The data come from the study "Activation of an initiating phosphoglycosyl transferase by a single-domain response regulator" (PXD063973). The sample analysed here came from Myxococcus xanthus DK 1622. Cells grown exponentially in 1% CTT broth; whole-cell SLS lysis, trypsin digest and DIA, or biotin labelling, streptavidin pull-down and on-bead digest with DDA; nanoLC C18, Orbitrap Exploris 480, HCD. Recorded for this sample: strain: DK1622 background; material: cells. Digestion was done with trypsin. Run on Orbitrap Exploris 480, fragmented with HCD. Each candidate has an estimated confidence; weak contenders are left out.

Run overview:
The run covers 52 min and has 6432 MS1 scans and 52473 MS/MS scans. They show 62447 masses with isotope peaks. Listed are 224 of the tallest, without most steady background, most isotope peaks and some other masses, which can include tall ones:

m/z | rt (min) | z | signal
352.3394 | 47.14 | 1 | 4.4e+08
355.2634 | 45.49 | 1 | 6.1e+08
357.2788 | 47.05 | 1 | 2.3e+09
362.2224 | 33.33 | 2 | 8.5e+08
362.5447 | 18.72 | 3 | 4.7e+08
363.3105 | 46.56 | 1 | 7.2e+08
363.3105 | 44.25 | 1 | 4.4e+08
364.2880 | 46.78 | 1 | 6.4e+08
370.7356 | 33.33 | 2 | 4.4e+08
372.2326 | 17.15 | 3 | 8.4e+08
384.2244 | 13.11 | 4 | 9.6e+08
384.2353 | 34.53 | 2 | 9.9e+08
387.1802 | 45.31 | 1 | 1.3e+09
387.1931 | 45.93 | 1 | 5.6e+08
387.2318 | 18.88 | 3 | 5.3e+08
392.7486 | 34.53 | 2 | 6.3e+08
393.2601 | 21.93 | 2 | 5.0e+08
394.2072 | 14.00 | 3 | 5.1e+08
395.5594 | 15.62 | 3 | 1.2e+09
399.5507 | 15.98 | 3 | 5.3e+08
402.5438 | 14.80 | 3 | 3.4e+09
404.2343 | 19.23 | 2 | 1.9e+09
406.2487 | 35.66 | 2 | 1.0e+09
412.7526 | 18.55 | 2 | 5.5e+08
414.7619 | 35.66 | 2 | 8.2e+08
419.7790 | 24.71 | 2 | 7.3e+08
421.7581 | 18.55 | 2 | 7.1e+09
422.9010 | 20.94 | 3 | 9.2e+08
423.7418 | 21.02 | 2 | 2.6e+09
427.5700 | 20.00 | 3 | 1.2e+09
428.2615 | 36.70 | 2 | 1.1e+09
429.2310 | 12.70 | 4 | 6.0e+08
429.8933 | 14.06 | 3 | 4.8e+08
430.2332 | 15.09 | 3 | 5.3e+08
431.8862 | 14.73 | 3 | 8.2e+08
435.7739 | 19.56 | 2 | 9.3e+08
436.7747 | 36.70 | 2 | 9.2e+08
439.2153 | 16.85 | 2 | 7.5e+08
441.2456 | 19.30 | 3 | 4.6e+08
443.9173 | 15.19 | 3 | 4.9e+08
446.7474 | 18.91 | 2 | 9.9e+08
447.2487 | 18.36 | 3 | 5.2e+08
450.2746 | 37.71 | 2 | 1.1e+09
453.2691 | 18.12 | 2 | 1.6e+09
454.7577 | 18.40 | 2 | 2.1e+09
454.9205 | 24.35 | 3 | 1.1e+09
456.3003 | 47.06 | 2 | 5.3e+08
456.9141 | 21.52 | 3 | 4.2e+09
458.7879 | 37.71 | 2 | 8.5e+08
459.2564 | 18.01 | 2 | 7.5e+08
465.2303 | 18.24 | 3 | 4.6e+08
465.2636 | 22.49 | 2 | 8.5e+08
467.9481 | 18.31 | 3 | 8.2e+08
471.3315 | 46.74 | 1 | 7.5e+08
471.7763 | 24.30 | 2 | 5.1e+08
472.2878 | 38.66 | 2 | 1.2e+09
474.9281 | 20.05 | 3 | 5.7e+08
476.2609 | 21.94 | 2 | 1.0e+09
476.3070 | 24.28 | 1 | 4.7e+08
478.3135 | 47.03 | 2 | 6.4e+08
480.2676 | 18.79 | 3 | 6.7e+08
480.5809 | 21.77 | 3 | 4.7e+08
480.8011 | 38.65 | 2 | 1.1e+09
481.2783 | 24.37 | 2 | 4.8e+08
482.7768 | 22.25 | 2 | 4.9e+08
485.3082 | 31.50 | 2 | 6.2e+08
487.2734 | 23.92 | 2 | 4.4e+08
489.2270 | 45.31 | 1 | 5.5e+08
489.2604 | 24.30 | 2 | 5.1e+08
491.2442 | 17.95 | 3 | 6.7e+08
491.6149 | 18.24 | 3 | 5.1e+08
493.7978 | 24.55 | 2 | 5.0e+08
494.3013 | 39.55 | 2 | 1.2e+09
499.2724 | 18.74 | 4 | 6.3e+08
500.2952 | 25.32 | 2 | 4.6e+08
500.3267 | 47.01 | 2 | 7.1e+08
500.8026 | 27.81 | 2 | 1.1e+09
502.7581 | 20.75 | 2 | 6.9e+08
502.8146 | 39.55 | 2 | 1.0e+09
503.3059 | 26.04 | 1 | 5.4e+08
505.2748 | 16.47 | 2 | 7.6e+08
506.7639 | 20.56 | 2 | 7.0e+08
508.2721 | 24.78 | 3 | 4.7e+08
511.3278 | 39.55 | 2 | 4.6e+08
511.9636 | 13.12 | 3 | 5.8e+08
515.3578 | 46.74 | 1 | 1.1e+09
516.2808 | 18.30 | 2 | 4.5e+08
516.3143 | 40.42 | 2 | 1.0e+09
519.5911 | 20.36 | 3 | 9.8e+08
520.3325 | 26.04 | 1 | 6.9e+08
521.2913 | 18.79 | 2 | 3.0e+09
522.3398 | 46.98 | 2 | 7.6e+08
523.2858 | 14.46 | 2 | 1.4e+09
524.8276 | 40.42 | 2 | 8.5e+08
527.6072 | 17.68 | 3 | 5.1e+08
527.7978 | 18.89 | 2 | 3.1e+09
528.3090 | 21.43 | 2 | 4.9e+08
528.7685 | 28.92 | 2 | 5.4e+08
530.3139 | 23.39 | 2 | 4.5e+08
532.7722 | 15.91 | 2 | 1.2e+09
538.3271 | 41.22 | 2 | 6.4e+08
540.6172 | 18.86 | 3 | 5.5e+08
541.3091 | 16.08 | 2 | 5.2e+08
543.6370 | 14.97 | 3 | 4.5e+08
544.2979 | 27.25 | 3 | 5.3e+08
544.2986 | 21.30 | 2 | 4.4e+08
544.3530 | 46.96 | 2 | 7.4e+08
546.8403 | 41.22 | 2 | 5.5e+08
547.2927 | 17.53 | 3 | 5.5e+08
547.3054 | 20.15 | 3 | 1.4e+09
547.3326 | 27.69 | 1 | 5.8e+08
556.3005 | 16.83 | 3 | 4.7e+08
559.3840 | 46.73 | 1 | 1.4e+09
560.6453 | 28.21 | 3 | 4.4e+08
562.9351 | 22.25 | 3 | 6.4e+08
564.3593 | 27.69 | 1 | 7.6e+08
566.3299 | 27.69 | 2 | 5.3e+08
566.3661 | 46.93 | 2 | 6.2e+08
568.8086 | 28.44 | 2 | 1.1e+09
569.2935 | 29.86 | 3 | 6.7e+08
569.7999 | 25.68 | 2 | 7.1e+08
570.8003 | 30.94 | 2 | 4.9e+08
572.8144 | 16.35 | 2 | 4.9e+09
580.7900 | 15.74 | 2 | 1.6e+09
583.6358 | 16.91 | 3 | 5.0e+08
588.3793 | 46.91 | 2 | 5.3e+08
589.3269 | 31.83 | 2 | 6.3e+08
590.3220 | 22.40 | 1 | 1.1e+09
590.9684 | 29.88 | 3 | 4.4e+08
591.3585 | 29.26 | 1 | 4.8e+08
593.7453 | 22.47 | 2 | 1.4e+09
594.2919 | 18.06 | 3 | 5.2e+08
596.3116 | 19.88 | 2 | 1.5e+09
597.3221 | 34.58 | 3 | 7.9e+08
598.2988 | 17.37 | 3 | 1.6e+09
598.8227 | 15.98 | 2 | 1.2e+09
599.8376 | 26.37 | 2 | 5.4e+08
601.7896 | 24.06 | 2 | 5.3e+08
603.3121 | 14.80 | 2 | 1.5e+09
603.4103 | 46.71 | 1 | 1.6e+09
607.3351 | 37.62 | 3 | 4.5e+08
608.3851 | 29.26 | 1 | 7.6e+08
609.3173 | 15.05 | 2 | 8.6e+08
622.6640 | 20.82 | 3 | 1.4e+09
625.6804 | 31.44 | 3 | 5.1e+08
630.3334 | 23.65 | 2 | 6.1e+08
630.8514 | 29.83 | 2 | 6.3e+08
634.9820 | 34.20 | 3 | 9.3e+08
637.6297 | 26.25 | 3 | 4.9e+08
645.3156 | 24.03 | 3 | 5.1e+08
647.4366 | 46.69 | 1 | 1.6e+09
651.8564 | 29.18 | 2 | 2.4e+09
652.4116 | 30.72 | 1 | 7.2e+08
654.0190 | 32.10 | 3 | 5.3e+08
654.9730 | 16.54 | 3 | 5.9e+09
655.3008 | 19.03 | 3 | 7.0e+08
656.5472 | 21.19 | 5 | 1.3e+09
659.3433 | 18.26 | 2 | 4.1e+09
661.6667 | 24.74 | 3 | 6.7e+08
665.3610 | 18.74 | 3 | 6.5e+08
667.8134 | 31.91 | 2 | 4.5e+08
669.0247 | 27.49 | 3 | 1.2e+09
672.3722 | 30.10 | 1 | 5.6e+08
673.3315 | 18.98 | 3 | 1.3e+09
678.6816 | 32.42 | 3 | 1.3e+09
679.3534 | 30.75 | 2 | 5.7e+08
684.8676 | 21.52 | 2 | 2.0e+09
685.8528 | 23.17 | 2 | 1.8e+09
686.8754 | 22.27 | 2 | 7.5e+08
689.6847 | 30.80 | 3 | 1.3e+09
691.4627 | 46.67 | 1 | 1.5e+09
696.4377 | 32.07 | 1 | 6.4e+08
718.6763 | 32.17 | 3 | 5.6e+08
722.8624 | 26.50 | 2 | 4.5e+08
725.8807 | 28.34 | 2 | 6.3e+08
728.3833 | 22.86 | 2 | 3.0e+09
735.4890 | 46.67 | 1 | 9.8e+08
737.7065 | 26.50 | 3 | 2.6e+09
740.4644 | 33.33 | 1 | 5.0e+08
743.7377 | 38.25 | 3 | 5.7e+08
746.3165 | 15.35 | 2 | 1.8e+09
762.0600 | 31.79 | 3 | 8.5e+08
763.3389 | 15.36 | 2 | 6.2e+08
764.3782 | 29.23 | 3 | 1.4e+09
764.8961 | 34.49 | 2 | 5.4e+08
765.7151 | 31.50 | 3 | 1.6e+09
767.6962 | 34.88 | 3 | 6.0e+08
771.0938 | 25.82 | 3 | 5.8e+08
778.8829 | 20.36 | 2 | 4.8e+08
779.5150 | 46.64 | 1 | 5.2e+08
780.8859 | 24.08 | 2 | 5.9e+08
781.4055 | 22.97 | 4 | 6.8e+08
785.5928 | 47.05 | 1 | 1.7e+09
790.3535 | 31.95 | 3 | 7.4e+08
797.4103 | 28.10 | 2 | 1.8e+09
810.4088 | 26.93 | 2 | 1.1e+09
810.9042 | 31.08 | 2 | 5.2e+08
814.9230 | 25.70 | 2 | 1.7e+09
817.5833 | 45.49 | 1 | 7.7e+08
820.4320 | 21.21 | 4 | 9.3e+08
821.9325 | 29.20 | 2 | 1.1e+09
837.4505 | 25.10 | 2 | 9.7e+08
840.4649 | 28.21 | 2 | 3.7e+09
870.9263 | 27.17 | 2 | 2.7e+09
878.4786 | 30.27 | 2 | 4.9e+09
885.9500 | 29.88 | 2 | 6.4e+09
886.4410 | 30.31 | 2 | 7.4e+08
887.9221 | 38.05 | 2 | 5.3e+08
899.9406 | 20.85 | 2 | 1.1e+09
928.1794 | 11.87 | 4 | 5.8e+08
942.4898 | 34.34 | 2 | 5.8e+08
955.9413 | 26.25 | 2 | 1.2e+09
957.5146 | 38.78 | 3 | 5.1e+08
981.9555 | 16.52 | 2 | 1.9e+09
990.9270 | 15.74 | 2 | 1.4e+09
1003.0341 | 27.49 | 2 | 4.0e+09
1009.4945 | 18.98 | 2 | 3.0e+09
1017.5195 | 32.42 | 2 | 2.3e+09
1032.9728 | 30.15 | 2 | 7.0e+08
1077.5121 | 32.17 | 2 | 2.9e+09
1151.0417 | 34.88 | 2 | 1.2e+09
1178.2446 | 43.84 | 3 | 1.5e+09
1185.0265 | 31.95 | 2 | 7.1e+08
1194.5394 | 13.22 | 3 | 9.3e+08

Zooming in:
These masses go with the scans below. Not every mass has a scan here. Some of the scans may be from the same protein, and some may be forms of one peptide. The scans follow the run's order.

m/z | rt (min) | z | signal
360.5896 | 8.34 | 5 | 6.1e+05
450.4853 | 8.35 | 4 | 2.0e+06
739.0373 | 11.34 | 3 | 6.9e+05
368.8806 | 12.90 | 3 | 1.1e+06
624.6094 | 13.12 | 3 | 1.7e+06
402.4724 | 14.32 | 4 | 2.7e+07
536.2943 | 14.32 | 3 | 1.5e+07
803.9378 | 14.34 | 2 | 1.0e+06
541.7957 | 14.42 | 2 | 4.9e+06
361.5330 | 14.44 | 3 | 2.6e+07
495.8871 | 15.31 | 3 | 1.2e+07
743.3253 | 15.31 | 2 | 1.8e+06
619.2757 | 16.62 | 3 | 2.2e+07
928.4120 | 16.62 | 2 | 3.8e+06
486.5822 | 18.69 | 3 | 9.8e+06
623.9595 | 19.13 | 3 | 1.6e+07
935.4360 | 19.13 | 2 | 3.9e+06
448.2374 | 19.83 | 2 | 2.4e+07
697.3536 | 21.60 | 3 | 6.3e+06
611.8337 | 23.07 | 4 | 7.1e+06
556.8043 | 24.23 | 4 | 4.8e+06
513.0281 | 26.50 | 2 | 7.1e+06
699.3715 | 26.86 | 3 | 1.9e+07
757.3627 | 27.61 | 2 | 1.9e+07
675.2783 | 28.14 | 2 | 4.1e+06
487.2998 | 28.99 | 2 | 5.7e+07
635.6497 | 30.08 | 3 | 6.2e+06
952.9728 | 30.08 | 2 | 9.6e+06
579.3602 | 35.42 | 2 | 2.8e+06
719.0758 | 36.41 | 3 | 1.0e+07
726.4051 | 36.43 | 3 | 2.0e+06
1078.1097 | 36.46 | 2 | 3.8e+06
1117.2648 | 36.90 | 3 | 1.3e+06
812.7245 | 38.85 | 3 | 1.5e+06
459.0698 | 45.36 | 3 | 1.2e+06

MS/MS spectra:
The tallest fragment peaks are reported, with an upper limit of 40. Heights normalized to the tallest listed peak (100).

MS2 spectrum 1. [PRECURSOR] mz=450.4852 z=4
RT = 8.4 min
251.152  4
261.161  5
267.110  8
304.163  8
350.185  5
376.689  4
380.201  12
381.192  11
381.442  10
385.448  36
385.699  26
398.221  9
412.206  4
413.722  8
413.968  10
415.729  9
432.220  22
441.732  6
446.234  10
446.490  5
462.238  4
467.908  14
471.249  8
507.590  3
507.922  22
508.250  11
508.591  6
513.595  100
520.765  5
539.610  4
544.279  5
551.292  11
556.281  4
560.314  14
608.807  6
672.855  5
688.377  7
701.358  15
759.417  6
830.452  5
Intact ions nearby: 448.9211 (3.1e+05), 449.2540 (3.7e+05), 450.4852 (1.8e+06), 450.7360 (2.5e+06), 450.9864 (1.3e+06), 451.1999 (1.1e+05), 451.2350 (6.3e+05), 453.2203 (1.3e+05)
Assignments: 304.16 [y2] | 432.22 [y3] | 560.31 [y4] | 688.38 [y5] | 759.42 [y6] | 830.45 [y7] | 415.73 [y7++] | 544.28 [y9++] | 608.81 [y10++] | 672.86 [y11++] | 701.36 [y12++] | 467.91 [y12+++] | 513.60 [y13+++] | 385.45 [y13++++] | 551.29 [y14+++] | 413.72 [y14++++] | 261.16 [b2] | 398.22 [b3] | 520.77 [b9++] | 556.28 [b10++] | 471.25 [y8-NH3++] | 412.21 [b7-H2O++] | 446.23 [precursor-NH3++++] | 251.15 [int(LH)] | 385.70 [y13++++ isotope]
Proposed sequence: FLHGKEEQAAQKQER
Est. probability: 99%
Competing matches: -

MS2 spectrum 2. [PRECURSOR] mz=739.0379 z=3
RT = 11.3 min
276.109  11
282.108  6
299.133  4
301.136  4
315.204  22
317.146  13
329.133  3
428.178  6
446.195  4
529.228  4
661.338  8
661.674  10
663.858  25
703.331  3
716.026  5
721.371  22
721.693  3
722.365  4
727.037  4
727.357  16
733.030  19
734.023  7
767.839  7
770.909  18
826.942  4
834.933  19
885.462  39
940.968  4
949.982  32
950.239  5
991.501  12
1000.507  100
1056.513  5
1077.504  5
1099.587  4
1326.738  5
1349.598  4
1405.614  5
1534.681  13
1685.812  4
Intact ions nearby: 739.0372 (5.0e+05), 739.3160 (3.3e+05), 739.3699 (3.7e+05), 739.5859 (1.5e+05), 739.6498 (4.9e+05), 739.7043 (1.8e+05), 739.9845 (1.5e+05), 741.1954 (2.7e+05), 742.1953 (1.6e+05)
Assignments: 315.20 [y3] | 1099.59 [y12] | 1326.74 [y14] | 663.86 [y14++] | 721.37 [y15++] | 770.91 [y16++] | 834.93 [y17++] | 885.46 [y18++] | 949.98 [y19++] | 1000.51 [y20++] | 317.15 [b3] | 446.20 [b4] | 940.97 [y19-H2O++] | 991.50 [y20-H2O++] | 299.13 [b3-H2O] | 428.18 [b4-H2O] | 529.23 [b5-H2O] | 733.03 [precursor-H2O+++]
Proposed sequence: SQTETQVDARPAATTNGATPAK
Est. probability: 90%
Competing matches: -

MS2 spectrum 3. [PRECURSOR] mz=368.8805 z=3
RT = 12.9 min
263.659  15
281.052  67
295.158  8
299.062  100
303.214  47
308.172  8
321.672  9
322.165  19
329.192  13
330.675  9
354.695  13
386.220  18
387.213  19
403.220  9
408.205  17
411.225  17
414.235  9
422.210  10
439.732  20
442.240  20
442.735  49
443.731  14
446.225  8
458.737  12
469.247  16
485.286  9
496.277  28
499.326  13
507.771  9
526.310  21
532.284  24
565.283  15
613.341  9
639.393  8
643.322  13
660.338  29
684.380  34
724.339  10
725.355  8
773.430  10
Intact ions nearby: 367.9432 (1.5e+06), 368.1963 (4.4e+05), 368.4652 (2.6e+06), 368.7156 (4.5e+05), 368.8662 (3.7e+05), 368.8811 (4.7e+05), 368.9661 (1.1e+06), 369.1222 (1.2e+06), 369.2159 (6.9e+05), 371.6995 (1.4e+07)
Assignments: 329.19 [y3] | 386.22 [y4] | 485.29 [y5] | 613.34 [y6] | 684.38 [y7] | 411.23 [y8++] | 439.73 [y9++] | 496.28 [y10++]
Proposed sequence: LLGHAQVGPGR
Est. probability: 99%
Competing matches: -

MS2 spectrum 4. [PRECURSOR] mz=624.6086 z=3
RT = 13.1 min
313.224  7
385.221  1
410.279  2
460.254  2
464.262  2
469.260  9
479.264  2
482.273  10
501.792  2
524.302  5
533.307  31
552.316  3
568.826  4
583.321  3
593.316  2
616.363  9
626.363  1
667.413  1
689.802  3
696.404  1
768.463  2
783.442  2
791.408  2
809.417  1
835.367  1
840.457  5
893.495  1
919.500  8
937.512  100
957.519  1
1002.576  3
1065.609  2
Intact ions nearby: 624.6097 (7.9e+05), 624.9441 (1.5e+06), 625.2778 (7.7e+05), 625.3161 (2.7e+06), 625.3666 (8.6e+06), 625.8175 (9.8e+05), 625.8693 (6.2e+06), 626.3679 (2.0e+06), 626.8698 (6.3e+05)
Assignments: 689.80 [y11++] | 835.37 [y13++]
Proposed sequence: TTYQPDRYPDM(ox)PDEK
Est. probability: 60%
Competing matches: another sequence or form (confidence 40%)

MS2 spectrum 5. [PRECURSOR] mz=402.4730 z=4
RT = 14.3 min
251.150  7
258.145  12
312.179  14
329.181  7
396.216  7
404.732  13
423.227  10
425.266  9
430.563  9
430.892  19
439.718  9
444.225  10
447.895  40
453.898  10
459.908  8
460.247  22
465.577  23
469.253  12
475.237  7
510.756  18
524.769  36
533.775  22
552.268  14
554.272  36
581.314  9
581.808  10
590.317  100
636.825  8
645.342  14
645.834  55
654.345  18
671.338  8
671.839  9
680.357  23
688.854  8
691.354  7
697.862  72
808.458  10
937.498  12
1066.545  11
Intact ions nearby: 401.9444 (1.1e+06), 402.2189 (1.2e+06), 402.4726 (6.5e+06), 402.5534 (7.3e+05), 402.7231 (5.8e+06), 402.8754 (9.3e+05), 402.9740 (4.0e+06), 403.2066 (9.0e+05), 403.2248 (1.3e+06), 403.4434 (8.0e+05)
Assignments: 423.23 [y3] | 552.27 [y4] | 680.36 [y5] | 808.46 [y6] | 404.73 [y6++] | 937.50 [y7] | 469.25 [y7++] | 1066.55 [y8] | 533.78 [y8++] | 590.32 [y9++] | 654.35 [y10++] | 697.86 [y11++] | 465.58 [y11+++] | 258.15 [y2-H2O] | 396.22 [y6-NH3++] | 460.25 [y7-H2O++] | 524.77 [y8-H2O++] | 581.31 [y9-H2O++] | 581.81 [y9-NH3++] | 645.34 [y10-H2O++] | 645.83 [y10-NH3++] | 688.85 [y11-H2O++] | 329.18 [int(SQL)]
Proposed sequence: LVSQLEEKKEFEK
Est. probability: 99%
Competing matches: -

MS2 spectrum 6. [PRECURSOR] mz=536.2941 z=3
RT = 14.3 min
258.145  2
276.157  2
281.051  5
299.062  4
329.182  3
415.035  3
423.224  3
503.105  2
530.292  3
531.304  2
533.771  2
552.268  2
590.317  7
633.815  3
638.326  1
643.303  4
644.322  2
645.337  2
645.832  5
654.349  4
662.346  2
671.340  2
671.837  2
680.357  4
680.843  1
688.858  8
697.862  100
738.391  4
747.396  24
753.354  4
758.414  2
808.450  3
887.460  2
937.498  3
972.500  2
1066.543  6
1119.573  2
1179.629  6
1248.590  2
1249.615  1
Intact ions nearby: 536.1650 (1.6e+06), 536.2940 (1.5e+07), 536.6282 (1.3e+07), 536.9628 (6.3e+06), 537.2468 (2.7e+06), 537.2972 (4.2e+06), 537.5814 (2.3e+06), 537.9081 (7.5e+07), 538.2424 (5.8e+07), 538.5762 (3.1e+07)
Same neutral mass as scan 5, in a different charge state and at about the same time. Recurring here: scan 5's y5, y6, y7, y8, y8++, y9++, y10++ and y11++.
Assignments: 276.16 [y2] | 423.22 [y3] | 552.27 [y4] | 680.36 [y5] | 808.45 [y6] | 937.50 [y7] | 1066.54 [y8] | 533.77 [y8++] | 1179.63 [y9] | 590.32 [y9++] | 654.35 [y10++] | 697.86 [y11++] | 747.40 [y12++] | 258.15 [y2-H2O] | 662.35 [y5-H2O] | 645.34 [y10-H2O++] | 645.83 [y10-NH3++] | 688.86 [y11-H2O++] | 738.39 [y12-H2O++] | 530.29 [precursor-H2O+++] | 329.18 [int(SQL)]
Proposed sequence: LVSQLEEKKEFEK
Est. probability: 99%
Competing matches: -

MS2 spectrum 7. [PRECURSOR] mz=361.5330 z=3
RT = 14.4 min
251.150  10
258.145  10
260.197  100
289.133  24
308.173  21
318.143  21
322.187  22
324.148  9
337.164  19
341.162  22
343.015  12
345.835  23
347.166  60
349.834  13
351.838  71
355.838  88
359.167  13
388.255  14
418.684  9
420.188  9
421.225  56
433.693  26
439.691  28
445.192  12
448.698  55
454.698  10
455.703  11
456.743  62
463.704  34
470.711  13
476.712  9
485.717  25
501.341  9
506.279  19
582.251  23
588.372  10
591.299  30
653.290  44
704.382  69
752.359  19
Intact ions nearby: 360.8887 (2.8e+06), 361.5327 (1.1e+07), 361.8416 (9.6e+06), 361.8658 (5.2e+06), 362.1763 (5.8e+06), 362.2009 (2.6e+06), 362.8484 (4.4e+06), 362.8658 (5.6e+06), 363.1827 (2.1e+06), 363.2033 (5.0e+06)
Assignments: 260.20 [y2] | 591.30 [y5] | 704.38 [y6] | 421.23 [y7++] | 456.74 [y8++] | 506.28 [y9++] | 308.17 [int(VAH)] | 322.19 [int(AHL)] | 445.19 [int(LSED)]
Proposed sequence: AVAHLSEDLK
Est. probability: 99%
Competing matches: -

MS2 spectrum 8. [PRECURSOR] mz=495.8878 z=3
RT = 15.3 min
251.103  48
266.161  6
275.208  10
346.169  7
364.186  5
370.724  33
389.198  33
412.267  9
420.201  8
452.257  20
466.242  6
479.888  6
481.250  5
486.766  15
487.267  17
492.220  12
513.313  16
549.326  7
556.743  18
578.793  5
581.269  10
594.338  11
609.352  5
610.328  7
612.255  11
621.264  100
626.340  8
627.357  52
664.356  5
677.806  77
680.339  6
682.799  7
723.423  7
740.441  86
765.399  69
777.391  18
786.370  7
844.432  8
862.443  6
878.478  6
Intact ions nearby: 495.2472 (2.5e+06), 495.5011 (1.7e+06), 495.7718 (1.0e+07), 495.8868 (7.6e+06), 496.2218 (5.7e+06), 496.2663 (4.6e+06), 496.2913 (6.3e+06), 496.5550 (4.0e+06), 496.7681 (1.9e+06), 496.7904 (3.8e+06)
Assignments: 420.20 [y3] | 346.17 [y5++] | 492.22 [y7++] | 556.74 [y8++] | 621.26 [y9++] | 677.81 [y10++] | 612.26 [y9-H2O++]
Proposed sequence: MLEEYERDNMR
Est. probability: 98%
Competing matches: -
Another precursor seems to contribute: LITDTTVTK [z=2] - 549.33 [y5] | 664.36 [y6] | 765.40 [y7] | 878.48 [y8]

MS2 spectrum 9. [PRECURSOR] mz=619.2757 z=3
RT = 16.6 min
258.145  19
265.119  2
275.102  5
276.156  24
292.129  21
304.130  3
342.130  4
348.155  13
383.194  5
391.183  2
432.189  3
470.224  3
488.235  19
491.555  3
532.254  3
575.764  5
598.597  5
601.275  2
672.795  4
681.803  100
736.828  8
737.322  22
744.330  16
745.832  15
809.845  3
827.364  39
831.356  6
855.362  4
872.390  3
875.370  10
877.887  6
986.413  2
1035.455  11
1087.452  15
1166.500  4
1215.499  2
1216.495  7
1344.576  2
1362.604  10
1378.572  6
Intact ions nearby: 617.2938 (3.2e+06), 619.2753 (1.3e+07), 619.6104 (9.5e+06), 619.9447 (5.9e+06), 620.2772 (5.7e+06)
Assignments: 276.16 [y2] | 391.18 [y3] | 488.24 [y4] | 831.36 [y7] | 575.76 [y9++] | 1362.60 [y11] | 681.80 [y11++] | 745.83 [y12++] | 827.36 [y13++] | 877.89 [y14++] | 855.36 [b14++] | 258.15 [y2-H2O] | 470.22 [y4-H2O] | 672.80 [y11-H2O++] | 736.83 [y12-H2O++] | 737.32 [y12-NH3++] | 348.16 [b3-H2O] | 265.12 [int(TY)] | 292.13 [int(YQ)] | 342.13 [int(PDE)] | 532.25 [int(PDRY)] | 744.33 [int(PDRYPD)]
Proposed sequence: TTYQPDRYPDMPDEK
Est. probability: 99%
Competing matches: -

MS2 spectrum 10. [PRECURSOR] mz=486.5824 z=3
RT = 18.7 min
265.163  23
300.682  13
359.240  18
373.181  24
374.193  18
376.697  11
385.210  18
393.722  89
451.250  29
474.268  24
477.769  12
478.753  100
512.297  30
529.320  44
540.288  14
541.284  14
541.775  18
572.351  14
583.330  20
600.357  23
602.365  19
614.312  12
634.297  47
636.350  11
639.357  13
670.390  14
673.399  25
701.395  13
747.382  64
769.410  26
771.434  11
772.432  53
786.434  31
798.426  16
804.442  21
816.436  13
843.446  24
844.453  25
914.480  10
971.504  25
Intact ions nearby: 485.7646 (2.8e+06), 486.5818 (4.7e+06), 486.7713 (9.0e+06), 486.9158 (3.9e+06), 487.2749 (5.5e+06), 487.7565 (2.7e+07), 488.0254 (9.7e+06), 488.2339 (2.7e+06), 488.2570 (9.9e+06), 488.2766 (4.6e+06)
Assignments: 540.29 [y4] | 639.36 [y5] | 786.43 [y6] | 393.72 [y6++] | 843.45 [y7] | 914.48 [y8] | 971.50 [y9] | 614.31 [y12++] | 541.28 [y10-H2O++] | 541.78 [y10-NH3++] | 844.45 [y7 isotope]
Proposed sequence: VMGAQGAGFVEHVR
Est. probability: 99%
Competing matches: -

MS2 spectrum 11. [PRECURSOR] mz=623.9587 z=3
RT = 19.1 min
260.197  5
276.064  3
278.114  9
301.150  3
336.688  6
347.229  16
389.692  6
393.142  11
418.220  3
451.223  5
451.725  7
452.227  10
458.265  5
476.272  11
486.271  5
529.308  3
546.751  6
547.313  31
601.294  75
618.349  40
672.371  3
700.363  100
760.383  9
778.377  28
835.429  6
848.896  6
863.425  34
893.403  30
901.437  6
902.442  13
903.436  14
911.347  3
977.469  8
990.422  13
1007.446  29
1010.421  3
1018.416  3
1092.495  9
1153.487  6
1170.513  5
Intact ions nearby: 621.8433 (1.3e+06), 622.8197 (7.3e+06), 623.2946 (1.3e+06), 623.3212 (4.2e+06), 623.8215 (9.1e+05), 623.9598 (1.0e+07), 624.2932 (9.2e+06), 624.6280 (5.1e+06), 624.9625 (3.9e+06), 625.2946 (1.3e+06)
Assignments: 260.20 [y2] | 347.23 [y3] | 476.27 [y4] | 547.31 [y5] | 618.35 [y6] | 778.38 [y7] | 389.69 [y7++] | 893.40 [y8] | 1007.45 [y9] | 1170.51 [y10] | 486.27 [b4] | 601.29 [b5] | 301.15 [b5++] | 700.36 [b6] | 863.43 [b7] | 977.47 [b8] | 1092.50 [b9] | 546.75 [b9++] | 458.27 [y4-H2O] | 990.42 [y9-NH3] | 1153.49 [y10-NH3] | 672.37 [a6] | 835.43 [a7] | 276.06 [int(DC(cam))] | 278.11 [int(YN)] | 393.14 [int(YND)]
Proposed sequence: SRELDVYNDC(cam)AAESLK
Est. probability: 99%
Competing matches: -

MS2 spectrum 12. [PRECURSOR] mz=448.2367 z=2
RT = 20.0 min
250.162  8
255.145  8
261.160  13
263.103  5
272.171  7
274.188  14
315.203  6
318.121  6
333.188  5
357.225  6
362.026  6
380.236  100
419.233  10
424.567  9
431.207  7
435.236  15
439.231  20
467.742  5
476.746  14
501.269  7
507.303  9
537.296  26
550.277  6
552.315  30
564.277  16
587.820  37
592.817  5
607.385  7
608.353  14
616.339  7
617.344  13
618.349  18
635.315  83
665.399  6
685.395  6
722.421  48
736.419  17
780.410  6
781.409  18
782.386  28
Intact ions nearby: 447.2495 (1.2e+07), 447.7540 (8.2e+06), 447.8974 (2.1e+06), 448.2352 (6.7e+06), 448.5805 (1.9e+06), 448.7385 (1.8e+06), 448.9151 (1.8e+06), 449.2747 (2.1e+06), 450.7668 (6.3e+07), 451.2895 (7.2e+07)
Assignments: 272.17 [y2] | 435.24 [y3] | 564.28 [y4] | 635.32 [y5] | 782.39 [y6] | 261.16 [b2] | 255.15 [y2-NH3] | 439.23 [precursor-H2O++]
Proposed sequence: LFAEYPR
Est. probability: 99%
Competing matches: -

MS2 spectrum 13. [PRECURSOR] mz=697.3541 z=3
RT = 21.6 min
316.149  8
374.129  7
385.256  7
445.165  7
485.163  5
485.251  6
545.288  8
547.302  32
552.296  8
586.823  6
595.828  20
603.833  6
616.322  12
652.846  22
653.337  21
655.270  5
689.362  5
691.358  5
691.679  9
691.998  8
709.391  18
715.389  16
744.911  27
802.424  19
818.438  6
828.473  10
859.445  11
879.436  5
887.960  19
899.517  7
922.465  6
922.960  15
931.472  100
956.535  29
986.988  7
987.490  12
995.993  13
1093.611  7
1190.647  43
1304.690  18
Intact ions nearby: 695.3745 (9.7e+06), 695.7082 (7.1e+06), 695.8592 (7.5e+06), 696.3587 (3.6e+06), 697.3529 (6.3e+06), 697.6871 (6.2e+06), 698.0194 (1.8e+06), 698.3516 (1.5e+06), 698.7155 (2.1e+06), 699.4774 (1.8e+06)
Assignments: 385.26 [y3] | 545.29 [y4] | 616.32 [y5] | 715.39 [y6] | 828.47 [y7] | 899.52 [y8] | 956.54 [y9] | 547.30 [y10++] | 1190.65 [y11] | 595.83 [y11++] | 1304.69 [y12] | 652.85 [y12++] | 709.39 [y13++] | 744.91 [y14++] | 802.42 [y15++] | 859.45 [y16++] | 887.96 [y17++] | 931.47 [y18++] | 995.99 [y19++] | 316.15 [b3] | 879.44 [y17-NH3++] | 922.47 [y18-H2O++] | 922.96 [y18-NH3++] | 986.99 [y19-H2O++] | 987.49 [y19-NH3++] | 655.27 [b7-H2O] | 691.36 [precursor-H2O+++] | 691.68 [precursor-NH3+++] | 374.13 [int(SGND)]
Proposed sequence: VESGNDAINPHGAIVAC(cam)PLR
Est. probability: 99%
Competing matches: -

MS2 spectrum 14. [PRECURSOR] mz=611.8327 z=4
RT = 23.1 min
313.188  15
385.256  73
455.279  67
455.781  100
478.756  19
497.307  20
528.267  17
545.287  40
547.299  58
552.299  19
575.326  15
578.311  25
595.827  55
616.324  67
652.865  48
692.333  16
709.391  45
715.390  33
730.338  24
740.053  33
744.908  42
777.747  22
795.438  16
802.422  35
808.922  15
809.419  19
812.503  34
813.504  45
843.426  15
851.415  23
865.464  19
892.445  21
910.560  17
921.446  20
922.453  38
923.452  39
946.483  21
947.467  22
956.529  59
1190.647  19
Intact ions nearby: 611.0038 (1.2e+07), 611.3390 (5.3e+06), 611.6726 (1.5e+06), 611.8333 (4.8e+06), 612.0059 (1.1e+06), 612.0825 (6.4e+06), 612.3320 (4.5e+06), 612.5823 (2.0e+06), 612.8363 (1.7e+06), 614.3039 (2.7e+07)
Compared with scan 13, the neutral mass is about 354.26 Da heavier. Shared peaks include that scan's y5, y6, y9, y10++, y11, y11++, y13++ and y15++.
Assignments: 385.26 [y3] | 545.29 [y4] | 616.32 [y5] | 715.39 [y6] | 956.53 [y9] | 547.30 [y10++] | 1190.65 [y11] | 595.83 [y11++] | 709.39 [y13++] | 802.42 [y15++] | 740.05 [y21+++] | 777.75 [y22+++] | 478.76 [b9++] | 808.92 [b16++] | 865.46 [b17++] | 809.42 [b16++ isotope]
Proposed sequence: ILKVESGNDAINPHGAIVAC(cam)PLR
Est. probability: 99%
Competing matches: -

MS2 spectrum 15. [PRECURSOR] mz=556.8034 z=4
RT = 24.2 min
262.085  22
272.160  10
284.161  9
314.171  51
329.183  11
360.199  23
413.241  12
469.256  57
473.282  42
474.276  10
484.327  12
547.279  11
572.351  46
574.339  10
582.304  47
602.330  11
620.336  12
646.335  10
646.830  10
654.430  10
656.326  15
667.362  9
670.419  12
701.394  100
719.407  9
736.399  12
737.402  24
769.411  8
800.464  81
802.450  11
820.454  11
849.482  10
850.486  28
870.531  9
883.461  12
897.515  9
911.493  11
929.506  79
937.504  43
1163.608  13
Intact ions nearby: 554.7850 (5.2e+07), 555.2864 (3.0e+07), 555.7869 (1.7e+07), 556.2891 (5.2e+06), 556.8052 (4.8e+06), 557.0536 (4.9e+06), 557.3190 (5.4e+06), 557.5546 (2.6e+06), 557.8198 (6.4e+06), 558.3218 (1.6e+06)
Assignments: 656.33 [y5] | 769.41 [y6] | 937.50 [y8] | 469.26 [y8++] | 1163.61 [y10] | 582.30 [y10++] | 646.34 [y12++] | 620.34 [b5] | 719.41 [b6] | 820.45 [b7] | 602.33 [b5-H2O] | 701.39 [b6-H2O] | 802.45 [b7-H2O] | 272.16 [int(TLG)] | 329.18 [int(VQT)] | 646.83 [y12++ isotope]
Proposed sequence: KYVQTVTLGAPEPAIC(cam)ALHR
Est. probability: 90%
Competing matches: -
Another precursor seems to contribute: ALEVEVLNAR [z=2] - 314.17 [b3] | 360.20 [y3] | 413.24 [b4] | 473.28 [y4] | 572.35 [y5] | 800.46 [y7] | 929.51 [y8]

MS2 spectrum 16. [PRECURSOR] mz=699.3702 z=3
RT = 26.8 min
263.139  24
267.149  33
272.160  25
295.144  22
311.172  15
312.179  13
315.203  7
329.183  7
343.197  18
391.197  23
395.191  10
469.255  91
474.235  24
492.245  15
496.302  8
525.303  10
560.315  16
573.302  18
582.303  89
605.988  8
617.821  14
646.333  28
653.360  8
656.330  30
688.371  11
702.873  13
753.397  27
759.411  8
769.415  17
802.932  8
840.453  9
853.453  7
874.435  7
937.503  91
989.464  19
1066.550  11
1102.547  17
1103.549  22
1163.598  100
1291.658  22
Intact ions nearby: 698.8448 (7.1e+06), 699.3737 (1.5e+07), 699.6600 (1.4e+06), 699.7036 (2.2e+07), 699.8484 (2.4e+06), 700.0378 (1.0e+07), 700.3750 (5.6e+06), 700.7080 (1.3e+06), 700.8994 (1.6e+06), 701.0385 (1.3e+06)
Compared with scan 15, this peptide measures about 128.10 Da lighter. Shared peaks include scan 15's y5, y6, y8, y8++, y10, y10++ and y12++. Shifted by that mass: scan 15's b5 to 492.25 (b4 here).
Assignments: 312.18 [y2] | 496.30 [y4] | 656.33 [y5] | 769.42 [y6] | 840.45 [y7] | 937.50 [y8] | 469.26 [y8++] | 1066.55 [y9] | 1163.60 [y10] | 582.30 [y10++] | 617.82 [y11++] | 1291.66 [y12] | 646.33 [y12++] | 702.87 [y13++] | 753.40 [y14++] | 802.93 [y15++] | 853.45 [y16++] | 263.14 [b2] | 391.20 [b3] | 492.25 [b4] | 474.24 [b4-H2O] | 573.30 [b5-H2O] | 272.16 [int(TLG)] | 311.17 [int(VQT-H2O)] | 329.18 [int(VQT)] | 343.20 [int(TLGA)] | 395.19 [int(APEP)]
Proposed sequence: YVQTVTLGAPEPAIC(cam)ALHR
Est. probability: 99%
Competing matches: -

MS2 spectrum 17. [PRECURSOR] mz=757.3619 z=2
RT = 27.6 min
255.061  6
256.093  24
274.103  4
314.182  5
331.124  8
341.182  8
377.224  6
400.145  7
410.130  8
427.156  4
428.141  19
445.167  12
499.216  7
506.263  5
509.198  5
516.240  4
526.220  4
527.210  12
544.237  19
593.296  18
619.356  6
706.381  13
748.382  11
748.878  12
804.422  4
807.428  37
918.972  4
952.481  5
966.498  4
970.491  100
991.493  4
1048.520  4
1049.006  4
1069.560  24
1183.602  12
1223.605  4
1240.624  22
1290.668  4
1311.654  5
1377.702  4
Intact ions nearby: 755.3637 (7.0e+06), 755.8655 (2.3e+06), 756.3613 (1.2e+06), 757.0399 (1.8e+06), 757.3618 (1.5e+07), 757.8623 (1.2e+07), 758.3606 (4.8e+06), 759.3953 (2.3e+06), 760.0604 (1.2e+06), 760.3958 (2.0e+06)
Assignments: 377.22 [y3] | 506.26 [y4] | 593.30 [y5] | 706.38 [y6] | 807.43 [y7] | 970.49 [y8] | 1069.56 [y9] | 1183.60 [y10] | 1240.62 [y11] | 1311.65 [y12] | 274.10 [b3] | 331.12 [b4] | 445.17 [b5] | 544.24 [b6] | 952.48 [y8-H2O] | 1223.61 [y11-NH3] | 256.09 [b3-H2O] | 427.16 [b5-H2O] | 428.14 [b5-NH3] | 527.21 [b6-NH3] | 516.24 [a6]
Proposed sequence: DSAGNVYTLSEMVK
Est. probability: 99%
Competing matches: -

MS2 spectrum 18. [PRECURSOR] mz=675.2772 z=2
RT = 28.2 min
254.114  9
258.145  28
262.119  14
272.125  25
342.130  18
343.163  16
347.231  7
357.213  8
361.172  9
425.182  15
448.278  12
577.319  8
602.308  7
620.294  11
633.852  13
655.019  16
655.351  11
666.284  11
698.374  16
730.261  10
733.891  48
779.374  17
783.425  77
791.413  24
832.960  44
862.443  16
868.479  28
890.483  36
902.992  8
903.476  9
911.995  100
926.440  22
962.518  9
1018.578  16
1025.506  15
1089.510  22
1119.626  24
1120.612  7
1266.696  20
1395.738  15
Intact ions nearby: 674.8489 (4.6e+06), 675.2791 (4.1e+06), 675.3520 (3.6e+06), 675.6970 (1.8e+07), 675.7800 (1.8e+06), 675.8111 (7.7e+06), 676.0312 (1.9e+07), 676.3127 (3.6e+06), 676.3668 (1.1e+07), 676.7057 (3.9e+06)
Assignments: 620.29 [y5] | 730.26 [b7] | 666.28 [precursor-H2O++]
Proposed sequence: QGGNDEEPEDFL
Est. probability: 55%
Competing matches: another sequence or form (confidence 45%)
Another precursor seems to contribute: NFYFLEM(ox)NTR [z=2] - 262.12 [b2] | 425.18 [b3] | 779.37 [y6] | 926.44 [y7] | 1089.51 [y8]

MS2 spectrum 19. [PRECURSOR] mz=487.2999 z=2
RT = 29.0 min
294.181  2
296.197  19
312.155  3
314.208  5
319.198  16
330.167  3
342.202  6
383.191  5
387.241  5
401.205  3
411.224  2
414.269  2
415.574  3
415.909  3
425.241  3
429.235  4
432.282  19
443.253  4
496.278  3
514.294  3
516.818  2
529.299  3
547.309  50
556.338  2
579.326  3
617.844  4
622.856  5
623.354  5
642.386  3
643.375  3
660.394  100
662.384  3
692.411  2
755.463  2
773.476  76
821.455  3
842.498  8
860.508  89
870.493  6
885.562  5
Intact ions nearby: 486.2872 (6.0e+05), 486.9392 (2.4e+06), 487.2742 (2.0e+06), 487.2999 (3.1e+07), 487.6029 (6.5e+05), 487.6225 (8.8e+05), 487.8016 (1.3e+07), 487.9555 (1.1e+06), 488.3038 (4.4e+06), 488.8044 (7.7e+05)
Assignments: 319.20 [y3] | 432.28 [y4] | 547.31 [y5] | 660.39 [y6] | 773.48 [y7] | 387.24 [y7++] | 860.51 [y8] | 314.21 [b3] | 414.27 [y4-H2O] | 529.30 [y5-H2O] | 642.39 [y6-H2O] | 755.46 [y7-H2O] | 842.50 [y8-H2O] | 296.20 [b3-H2O] | 312.16 [int(DLT-H2O)] | 330.17 [int(DLT)] | 342.20 [int(IID)] | 401.21 [int(DLTA)] | 429.24 [int(SIID)] | 443.25 [int(IDLT)]
Proposed sequence: LSIIDLTAK
Est. probability: 50%
Competing matches: ISIIDLTAK (confidence 50%)

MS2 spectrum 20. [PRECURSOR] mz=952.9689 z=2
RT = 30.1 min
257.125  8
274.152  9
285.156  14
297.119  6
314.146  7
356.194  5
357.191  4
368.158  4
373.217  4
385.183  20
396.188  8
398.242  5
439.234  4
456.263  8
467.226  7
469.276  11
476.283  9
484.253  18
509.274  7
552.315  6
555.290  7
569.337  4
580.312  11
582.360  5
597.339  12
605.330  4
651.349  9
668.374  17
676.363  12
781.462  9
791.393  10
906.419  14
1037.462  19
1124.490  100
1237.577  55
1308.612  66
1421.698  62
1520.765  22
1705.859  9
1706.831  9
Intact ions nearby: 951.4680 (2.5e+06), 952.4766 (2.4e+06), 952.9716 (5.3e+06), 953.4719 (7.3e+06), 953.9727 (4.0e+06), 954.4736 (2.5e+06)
Assignments: 476.28 [y4] | 605.33 [y5] | 676.36 [y6] | 791.39 [y7] | 906.42 [y8] | 1037.46 [y9] | 1124.49 [y10] | 1237.58 [y11] | 1308.61 [y12] | 1421.70 [y13] | 1520.77 [y14] | 1705.86 [y16] | 257.13 [b3] | 385.18 [b4] | 484.25 [b5] | 597.34 [b6] | 668.37 [b7] | 781.46 [b8] | 368.16 [b4-NH3] | 467.23 [b5-NH3] | 580.31 [b6-NH3] | 651.35 [b7-NH3] | 357.19 [a4] | 285.16 [int(GQV)] | 314.15 [int(QGQ)] | 398.24 [int(GQVL)]
Proposed sequence: AQGQVLAISMDDAESLTR
Est. probability: 99%
Competing matches: -

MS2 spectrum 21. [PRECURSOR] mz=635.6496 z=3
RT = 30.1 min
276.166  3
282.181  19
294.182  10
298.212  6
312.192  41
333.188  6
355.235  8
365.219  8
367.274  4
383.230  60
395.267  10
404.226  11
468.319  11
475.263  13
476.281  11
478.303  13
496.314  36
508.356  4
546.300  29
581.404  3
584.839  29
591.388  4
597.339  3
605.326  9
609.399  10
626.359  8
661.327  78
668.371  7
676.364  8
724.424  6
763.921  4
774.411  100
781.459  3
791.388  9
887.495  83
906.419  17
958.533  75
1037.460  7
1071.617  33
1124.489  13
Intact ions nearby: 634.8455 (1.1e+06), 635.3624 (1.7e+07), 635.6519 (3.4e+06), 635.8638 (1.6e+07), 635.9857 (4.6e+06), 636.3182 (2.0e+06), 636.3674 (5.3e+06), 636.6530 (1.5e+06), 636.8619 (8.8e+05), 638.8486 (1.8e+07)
The same neutral mass as scan 20, at another charge and at about the same time. Recurring here: scan 20's b8, y4, y5, y6, y7, y8, y9 and y10.
Assignments: 276.17 [y2] | 476.28 [y4] | 605.33 [y5] | 676.36 [y6] | 791.39 [y7] | 906.42 [y8] | 1037.46 [y9] | 1124.49 [y10] | 597.34 [b6] | 668.37 [b7] | 781.46 [b8]
Proposed sequence: AQGQVLAISMDDAESLTR
Est. probability: 90%
Competing matches: -
Another precursor seems to contribute: TPLALIDAAASAR [z=2] - 312.19 [b3] | 333.19 [y3] | 383.23 [b4] | 404.23 [y4] | 475.26 [y5] | 496.31 [b5] | 546.30 [y6] | 609.40 [b6] | 661.33 [y7] | 724.42 [b7] | 774.41 [y8] | 887.50 [y9] | 958.53 [y10] | 1071.62 [y11]

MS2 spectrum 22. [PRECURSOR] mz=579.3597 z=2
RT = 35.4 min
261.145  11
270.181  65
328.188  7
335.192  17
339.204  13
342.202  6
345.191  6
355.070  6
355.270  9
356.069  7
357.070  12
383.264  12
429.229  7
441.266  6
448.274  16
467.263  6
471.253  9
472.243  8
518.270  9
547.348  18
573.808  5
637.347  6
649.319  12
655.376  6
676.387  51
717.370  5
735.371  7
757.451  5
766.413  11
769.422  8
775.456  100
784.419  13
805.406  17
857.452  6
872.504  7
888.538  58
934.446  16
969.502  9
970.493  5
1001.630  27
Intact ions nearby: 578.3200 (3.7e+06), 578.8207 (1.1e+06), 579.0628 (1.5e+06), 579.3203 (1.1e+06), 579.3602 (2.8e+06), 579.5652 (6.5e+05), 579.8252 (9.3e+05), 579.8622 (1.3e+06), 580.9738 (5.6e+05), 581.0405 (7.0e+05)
Assignments: 335.19 [y3] | 448.27 [y4] | 547.35 [y5] | 676.39 [y6] | 775.46 [y7] | 888.54 [y8] | 1001.63 [y9] | 270.18 [b3] | 383.26 [b4] | 757.45 [y7-H2O] | 355.27 [a4] | 328.19 [int(VEV)] | 342.20 [int(LVE)]
Proposed sequence: GVLLVEVLTSK
Est. probability: 99%
Competing matches: -

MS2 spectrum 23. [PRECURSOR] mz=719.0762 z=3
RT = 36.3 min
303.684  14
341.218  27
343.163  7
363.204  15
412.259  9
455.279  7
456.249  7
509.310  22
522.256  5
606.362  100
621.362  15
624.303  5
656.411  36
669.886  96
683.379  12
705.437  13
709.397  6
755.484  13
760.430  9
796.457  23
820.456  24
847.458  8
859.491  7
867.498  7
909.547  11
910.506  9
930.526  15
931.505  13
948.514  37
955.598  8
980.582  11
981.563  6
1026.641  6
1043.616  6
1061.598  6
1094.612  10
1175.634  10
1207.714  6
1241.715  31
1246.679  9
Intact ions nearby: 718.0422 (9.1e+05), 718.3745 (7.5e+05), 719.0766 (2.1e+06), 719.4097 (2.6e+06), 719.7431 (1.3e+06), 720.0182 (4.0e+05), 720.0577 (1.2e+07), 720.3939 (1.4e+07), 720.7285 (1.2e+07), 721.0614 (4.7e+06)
Assignments: 412.26 [y4] | 509.31 [y5] | 606.36 [y6] | 303.68 [y6++] | 705.44 [y7] | 820.46 [y8] | 948.51 [y9] | 1061.60 [y10] | 1175.63 [y11] | 1246.68 [y12] | 341.22 [b3] | 683.38 [b7] | 796.46 [b8] | 909.55 [b9] | 980.58 [b10] | 1094.61 [b11] | 1207.71 [b12] | 343.16 [int(QDV)] | 363.20 [int(PPPA)] | 456.25 [int(IQDV)]
Proposed sequence: VQLIGGDLLANIQDVPPPAPK
Est. probability: 99%
Competing matches: -

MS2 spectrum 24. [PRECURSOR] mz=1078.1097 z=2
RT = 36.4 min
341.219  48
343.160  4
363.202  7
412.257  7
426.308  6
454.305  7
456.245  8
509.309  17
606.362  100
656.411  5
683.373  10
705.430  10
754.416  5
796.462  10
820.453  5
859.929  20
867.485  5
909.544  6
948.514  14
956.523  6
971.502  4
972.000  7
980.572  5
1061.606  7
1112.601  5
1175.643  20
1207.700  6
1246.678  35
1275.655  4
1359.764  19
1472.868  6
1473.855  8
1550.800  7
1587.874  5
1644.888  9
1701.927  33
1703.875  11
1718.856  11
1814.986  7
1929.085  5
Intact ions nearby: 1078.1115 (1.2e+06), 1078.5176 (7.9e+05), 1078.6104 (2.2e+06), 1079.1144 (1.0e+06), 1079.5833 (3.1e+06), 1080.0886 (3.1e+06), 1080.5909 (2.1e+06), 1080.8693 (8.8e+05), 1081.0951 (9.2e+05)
Same neutral mass as scan 23, at another charge and at about the same time. The peaks in common include that scan's y5, y6, y7, y8, y9, y10, y11 and y12.
Assignments: 412.26 [y4] | 509.31 [y5] | 606.36 [y6] | 705.43 [y7] | 820.45 [y8] | 948.51 [y9] | 1061.61 [y10] | 1175.64 [y11] | 1246.68 [y12] | 1359.76 [y13] | 1472.87 [y14] | 1587.87 [y15] | 1644.89 [y16] | 1701.93 [y17] | 1814.99 [y18] | 341.22 [b3] | 454.31 [b4] | 683.37 [b7] | 796.46 [b8] | 909.54 [b9] | 980.57 [b10] | 1207.70 [b12] | 426.31 [a4] | 343.16 [int(QDV)] | 363.20 [int(PPPA)] | 456.25 [int(IQDV)]
Proposed sequence: VQLIGGDLLANIQDVPPPAPK
Est. probability: 99%
Competing matches: -

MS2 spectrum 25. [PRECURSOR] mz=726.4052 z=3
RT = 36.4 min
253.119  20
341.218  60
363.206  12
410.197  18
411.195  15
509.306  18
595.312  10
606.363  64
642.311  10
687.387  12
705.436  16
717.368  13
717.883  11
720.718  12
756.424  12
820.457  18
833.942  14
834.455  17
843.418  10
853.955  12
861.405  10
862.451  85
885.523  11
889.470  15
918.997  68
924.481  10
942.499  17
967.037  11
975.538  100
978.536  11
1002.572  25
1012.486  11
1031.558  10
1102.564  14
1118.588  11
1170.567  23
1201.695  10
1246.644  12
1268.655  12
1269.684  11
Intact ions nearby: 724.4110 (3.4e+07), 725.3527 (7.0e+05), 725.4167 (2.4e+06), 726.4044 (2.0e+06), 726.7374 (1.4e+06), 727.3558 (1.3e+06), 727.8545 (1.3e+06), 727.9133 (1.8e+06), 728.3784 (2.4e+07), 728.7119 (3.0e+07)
Assignments: -
Proposed sequence: no peptide assigned

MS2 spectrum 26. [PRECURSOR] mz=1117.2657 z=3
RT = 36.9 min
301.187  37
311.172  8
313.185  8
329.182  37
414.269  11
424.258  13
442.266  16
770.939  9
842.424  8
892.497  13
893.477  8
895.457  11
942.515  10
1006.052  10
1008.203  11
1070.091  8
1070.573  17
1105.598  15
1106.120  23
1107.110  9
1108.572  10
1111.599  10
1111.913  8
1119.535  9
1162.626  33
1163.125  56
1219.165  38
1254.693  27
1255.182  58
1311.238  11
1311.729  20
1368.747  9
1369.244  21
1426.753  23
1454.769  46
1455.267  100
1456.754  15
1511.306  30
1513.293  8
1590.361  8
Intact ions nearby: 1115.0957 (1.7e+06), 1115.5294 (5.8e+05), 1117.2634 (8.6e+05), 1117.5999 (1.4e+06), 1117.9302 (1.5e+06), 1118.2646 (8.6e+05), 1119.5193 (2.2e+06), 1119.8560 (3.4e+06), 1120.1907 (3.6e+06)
Assignments: 770.94 [y14++] | 892.50 [y17++] | 1006.05 [y19++] | 1070.09 [y20++] | 1105.60 [y21++] | 1162.63 [y22++] | 1219.17 [y23++] | 1254.69 [y24++] | 1311.24 [y25++] | 1368.75 [y26++] | 1454.77 [y28++] | 1511.31 [y29++] | 329.18 [b4] | 442.27 [b5] | 842.42 [b9] | 311.17 [b4-H2O] | 424.26 [b5-H2O] | 895.46 [b10-H2O] | 301.19 [a4] | 1111.60 [precursor-NH3+++] | 1163.13 [y22++ isotope] | 1311.73 [y25++ isotope] | 1369.24 [y26++ isotope] | 1455.27 [y28++ isotope]
Proposed sequence: TAGVLGDDLALNAQQVSGVSADRELPVVWAVAK
Est. probability: 90%
Competing matches: -

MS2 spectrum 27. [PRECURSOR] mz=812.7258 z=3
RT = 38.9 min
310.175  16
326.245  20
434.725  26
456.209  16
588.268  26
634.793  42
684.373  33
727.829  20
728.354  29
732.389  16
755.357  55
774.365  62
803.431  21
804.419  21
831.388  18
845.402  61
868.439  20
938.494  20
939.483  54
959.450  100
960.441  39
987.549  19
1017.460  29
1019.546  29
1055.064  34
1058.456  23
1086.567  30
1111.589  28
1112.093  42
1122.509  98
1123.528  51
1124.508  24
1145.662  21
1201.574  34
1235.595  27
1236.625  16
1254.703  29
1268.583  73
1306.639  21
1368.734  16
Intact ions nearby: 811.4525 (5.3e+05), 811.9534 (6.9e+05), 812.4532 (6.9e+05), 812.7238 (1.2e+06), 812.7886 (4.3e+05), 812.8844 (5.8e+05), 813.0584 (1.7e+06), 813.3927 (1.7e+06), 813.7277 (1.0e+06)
Assignments: 310.18 [y2] | 588.27 [y4] | 774.37 [y6] | 845.40 [y7] | 959.45 [y8] | 1122.51 [y9] | 1235.60 [y10] | 1306.64 [y11] | 831.39 [b7] | 1017.46 [b9] | 1201.57 [b11] | 456.21 [y3-NH3]
Proposed sequence: DFPQTEIADLALYNASVDYYK
Est. probability: 99%
Competing matches: -

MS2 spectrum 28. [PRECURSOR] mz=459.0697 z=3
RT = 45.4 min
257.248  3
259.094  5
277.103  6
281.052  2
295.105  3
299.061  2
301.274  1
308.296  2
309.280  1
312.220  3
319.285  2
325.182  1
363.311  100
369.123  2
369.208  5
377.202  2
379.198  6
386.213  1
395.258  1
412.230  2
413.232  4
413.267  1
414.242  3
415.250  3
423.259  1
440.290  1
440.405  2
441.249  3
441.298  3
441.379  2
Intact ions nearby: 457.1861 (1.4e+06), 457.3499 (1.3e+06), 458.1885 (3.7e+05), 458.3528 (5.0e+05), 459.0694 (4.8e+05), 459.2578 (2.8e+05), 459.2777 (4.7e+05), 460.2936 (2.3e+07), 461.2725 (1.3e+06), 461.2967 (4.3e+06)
Assignments: -
Proposed sequence: no peptide assigned

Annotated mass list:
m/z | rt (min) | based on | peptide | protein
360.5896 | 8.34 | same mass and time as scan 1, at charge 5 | FLHGKEEQAAQKQER | Membrane protein (Q1D7K1)
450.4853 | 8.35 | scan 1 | FLHGKEEQAAQKQER | Membrane protein (Q1D7K1)
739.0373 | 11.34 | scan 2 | SQTETQVDARPAATTNGATPAK | Tetratricopeptide repeat protein (Q1D2U5)
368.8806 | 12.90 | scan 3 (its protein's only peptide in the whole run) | LLGHAQVGPGR | Molybdopterin molybdenumtransferase (A0AAE6KTC0) (rests on one peptide)
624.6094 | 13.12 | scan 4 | TTYQPDRYPDM(ox)PDEK (uncertain) | Tetratricopeptide repeat protein (Q1D2U5), if the peptide is right
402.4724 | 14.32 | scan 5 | LVSQLEEKKEFEK | Tetratricopeptide repeat protein (Q1D2U5)
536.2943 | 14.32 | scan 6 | LVSQLEEKKEFEK | Tetratricopeptide repeat protein (Q1D2U5)
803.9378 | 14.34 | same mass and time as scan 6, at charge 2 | LVSQLEEKKEFEK | Tetratricopeptide repeat protein (Q1D2U5)
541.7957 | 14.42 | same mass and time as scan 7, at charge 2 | AVAHLSEDLK | Serine/threonine protein kinase (Q1DB36)
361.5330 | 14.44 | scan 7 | AVAHLSEDLK | Serine/threonine protein kinase (Q1DB36)
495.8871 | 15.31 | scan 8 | MLEEYERDNMR | Tetratricopeptide repeat protein (Q1D2U5)
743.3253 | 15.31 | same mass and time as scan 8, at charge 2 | MLEEYERDNMR | Tetratricopeptide repeat protein (Q1D2U5)
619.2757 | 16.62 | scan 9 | TTYQPDRYPDMPDEK | Tetratricopeptide repeat protein (Q1D2U5)
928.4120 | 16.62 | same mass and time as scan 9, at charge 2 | TTYQPDRYPDMPDEK | Tetratricopeptide repeat protein (Q1D2U5)
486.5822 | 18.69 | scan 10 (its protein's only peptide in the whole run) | VMGAQGAGFVEHVR | Uncharacterized protein (Q1D7I3) (rests on one peptide)
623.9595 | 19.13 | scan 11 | SRELDVYNDC(cam)AAESLK | Tetratricopeptide repeat protein (Q1D2U5)
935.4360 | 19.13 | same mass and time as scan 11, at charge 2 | SRELDVYNDC(cam)AAESLK | Tetratricopeptide repeat protein (Q1D2U5)
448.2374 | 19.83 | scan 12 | LFAEYPR | Tetratricopeptide repeat protein (Q1D2U5)
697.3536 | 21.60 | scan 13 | VESGNDAINPHGAIVAC(cam)PLR | thioredoxin-dependent peroxiredoxin (Q1CYT8)
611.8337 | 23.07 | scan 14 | ILKVESGNDAINPHGAIVAC(cam)PLR | thioredoxin-dependent peroxiredoxin (Q1CYT8)
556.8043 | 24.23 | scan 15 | KYVQTVTLGAPEPAIC(cam)ALHR | Tetratricopeptide repeat protein (Q1D2U5)
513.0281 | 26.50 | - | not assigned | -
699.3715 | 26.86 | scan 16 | YVQTVTLGAPEPAIC(cam)ALHR | Tetratricopeptide repeat protein (Q1D2U5)
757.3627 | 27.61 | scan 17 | DSAGNVYTLSEMVK | thioredoxin-dependent peroxiredoxin (Q1CYT8)
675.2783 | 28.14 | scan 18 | QGGNDEEPEDFL (uncertain) | Tetratricopeptide repeat protein (Q1D2U5), if the peptide is right
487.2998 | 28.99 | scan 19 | LSIIDLTAK (I or L uncertain) | Tetratricopeptide repeat protein (Q1D2U5)
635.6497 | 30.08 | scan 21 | AQGQVLAISMDDAESLTR | thioredoxin-dependent peroxiredoxin (Q1CYT8)
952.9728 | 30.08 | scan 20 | AQGQVLAISMDDAESLTR | thioredoxin-dependent peroxiredoxin (Q1CYT8)
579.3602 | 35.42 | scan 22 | GVLLVEVLTSK | Serine/threonine protein kinase (Q1DB36)
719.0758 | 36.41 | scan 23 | VQLIGGDLLANIQDVPPPAPK | Tetratricopeptide repeat protein (Q1D2U5)
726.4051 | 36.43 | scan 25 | not assigned | -
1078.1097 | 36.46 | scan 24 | VQLIGGDLLANIQDVPPPAPK | Tetratricopeptide repeat protein (Q1D2U5)
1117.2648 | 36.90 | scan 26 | TAGVLGDDLALNAQQVSGVSADRELPVVWAVAK | Membrane protein (Q1D7K1)
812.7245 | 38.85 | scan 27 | DFPQTEIADLALYNASVDYYK | Tetratricopeptide repeat protein (Q1D2U5)
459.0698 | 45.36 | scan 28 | not assigned | -

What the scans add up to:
- Scans 1 and 26: 2 peptides of Membrane protein (MXAN_3169, Q1D7K1). These scans cover residues 31-63 and 110-124 of its 314 residues.
- Scans 2, 5, 6, 8, 9, 11, 12, 15, 16, 19, 23, 24 and 27: 11 peptides of Tetratricopeptide repeat protein (MXAN_4870, Q1D2U5). These scans cover residues 716-728, 739-759, 773-779, 895-903, 913-923, 1026-1045, 1100-1115, 1119-1133, 1140-1160 and 1185-1206 of its 1218 residues. Scans 4 and 18 may belong here too.
- Scans 7 and 22: 2 peptides of Serine/threonine protein kinase (MXAN_1892, Q1DB36). These scans cover residues 242-252 and 298-307 of its 390 residues.
- Scans 13, 14, 17, 20 and 21: 4 peptides of thioredoxin-dependent peroxiredoxin (MXAN_6310, Q1CYT8). These scans cover residues 29-42, 76-93 and 139-161 of its 176 residues.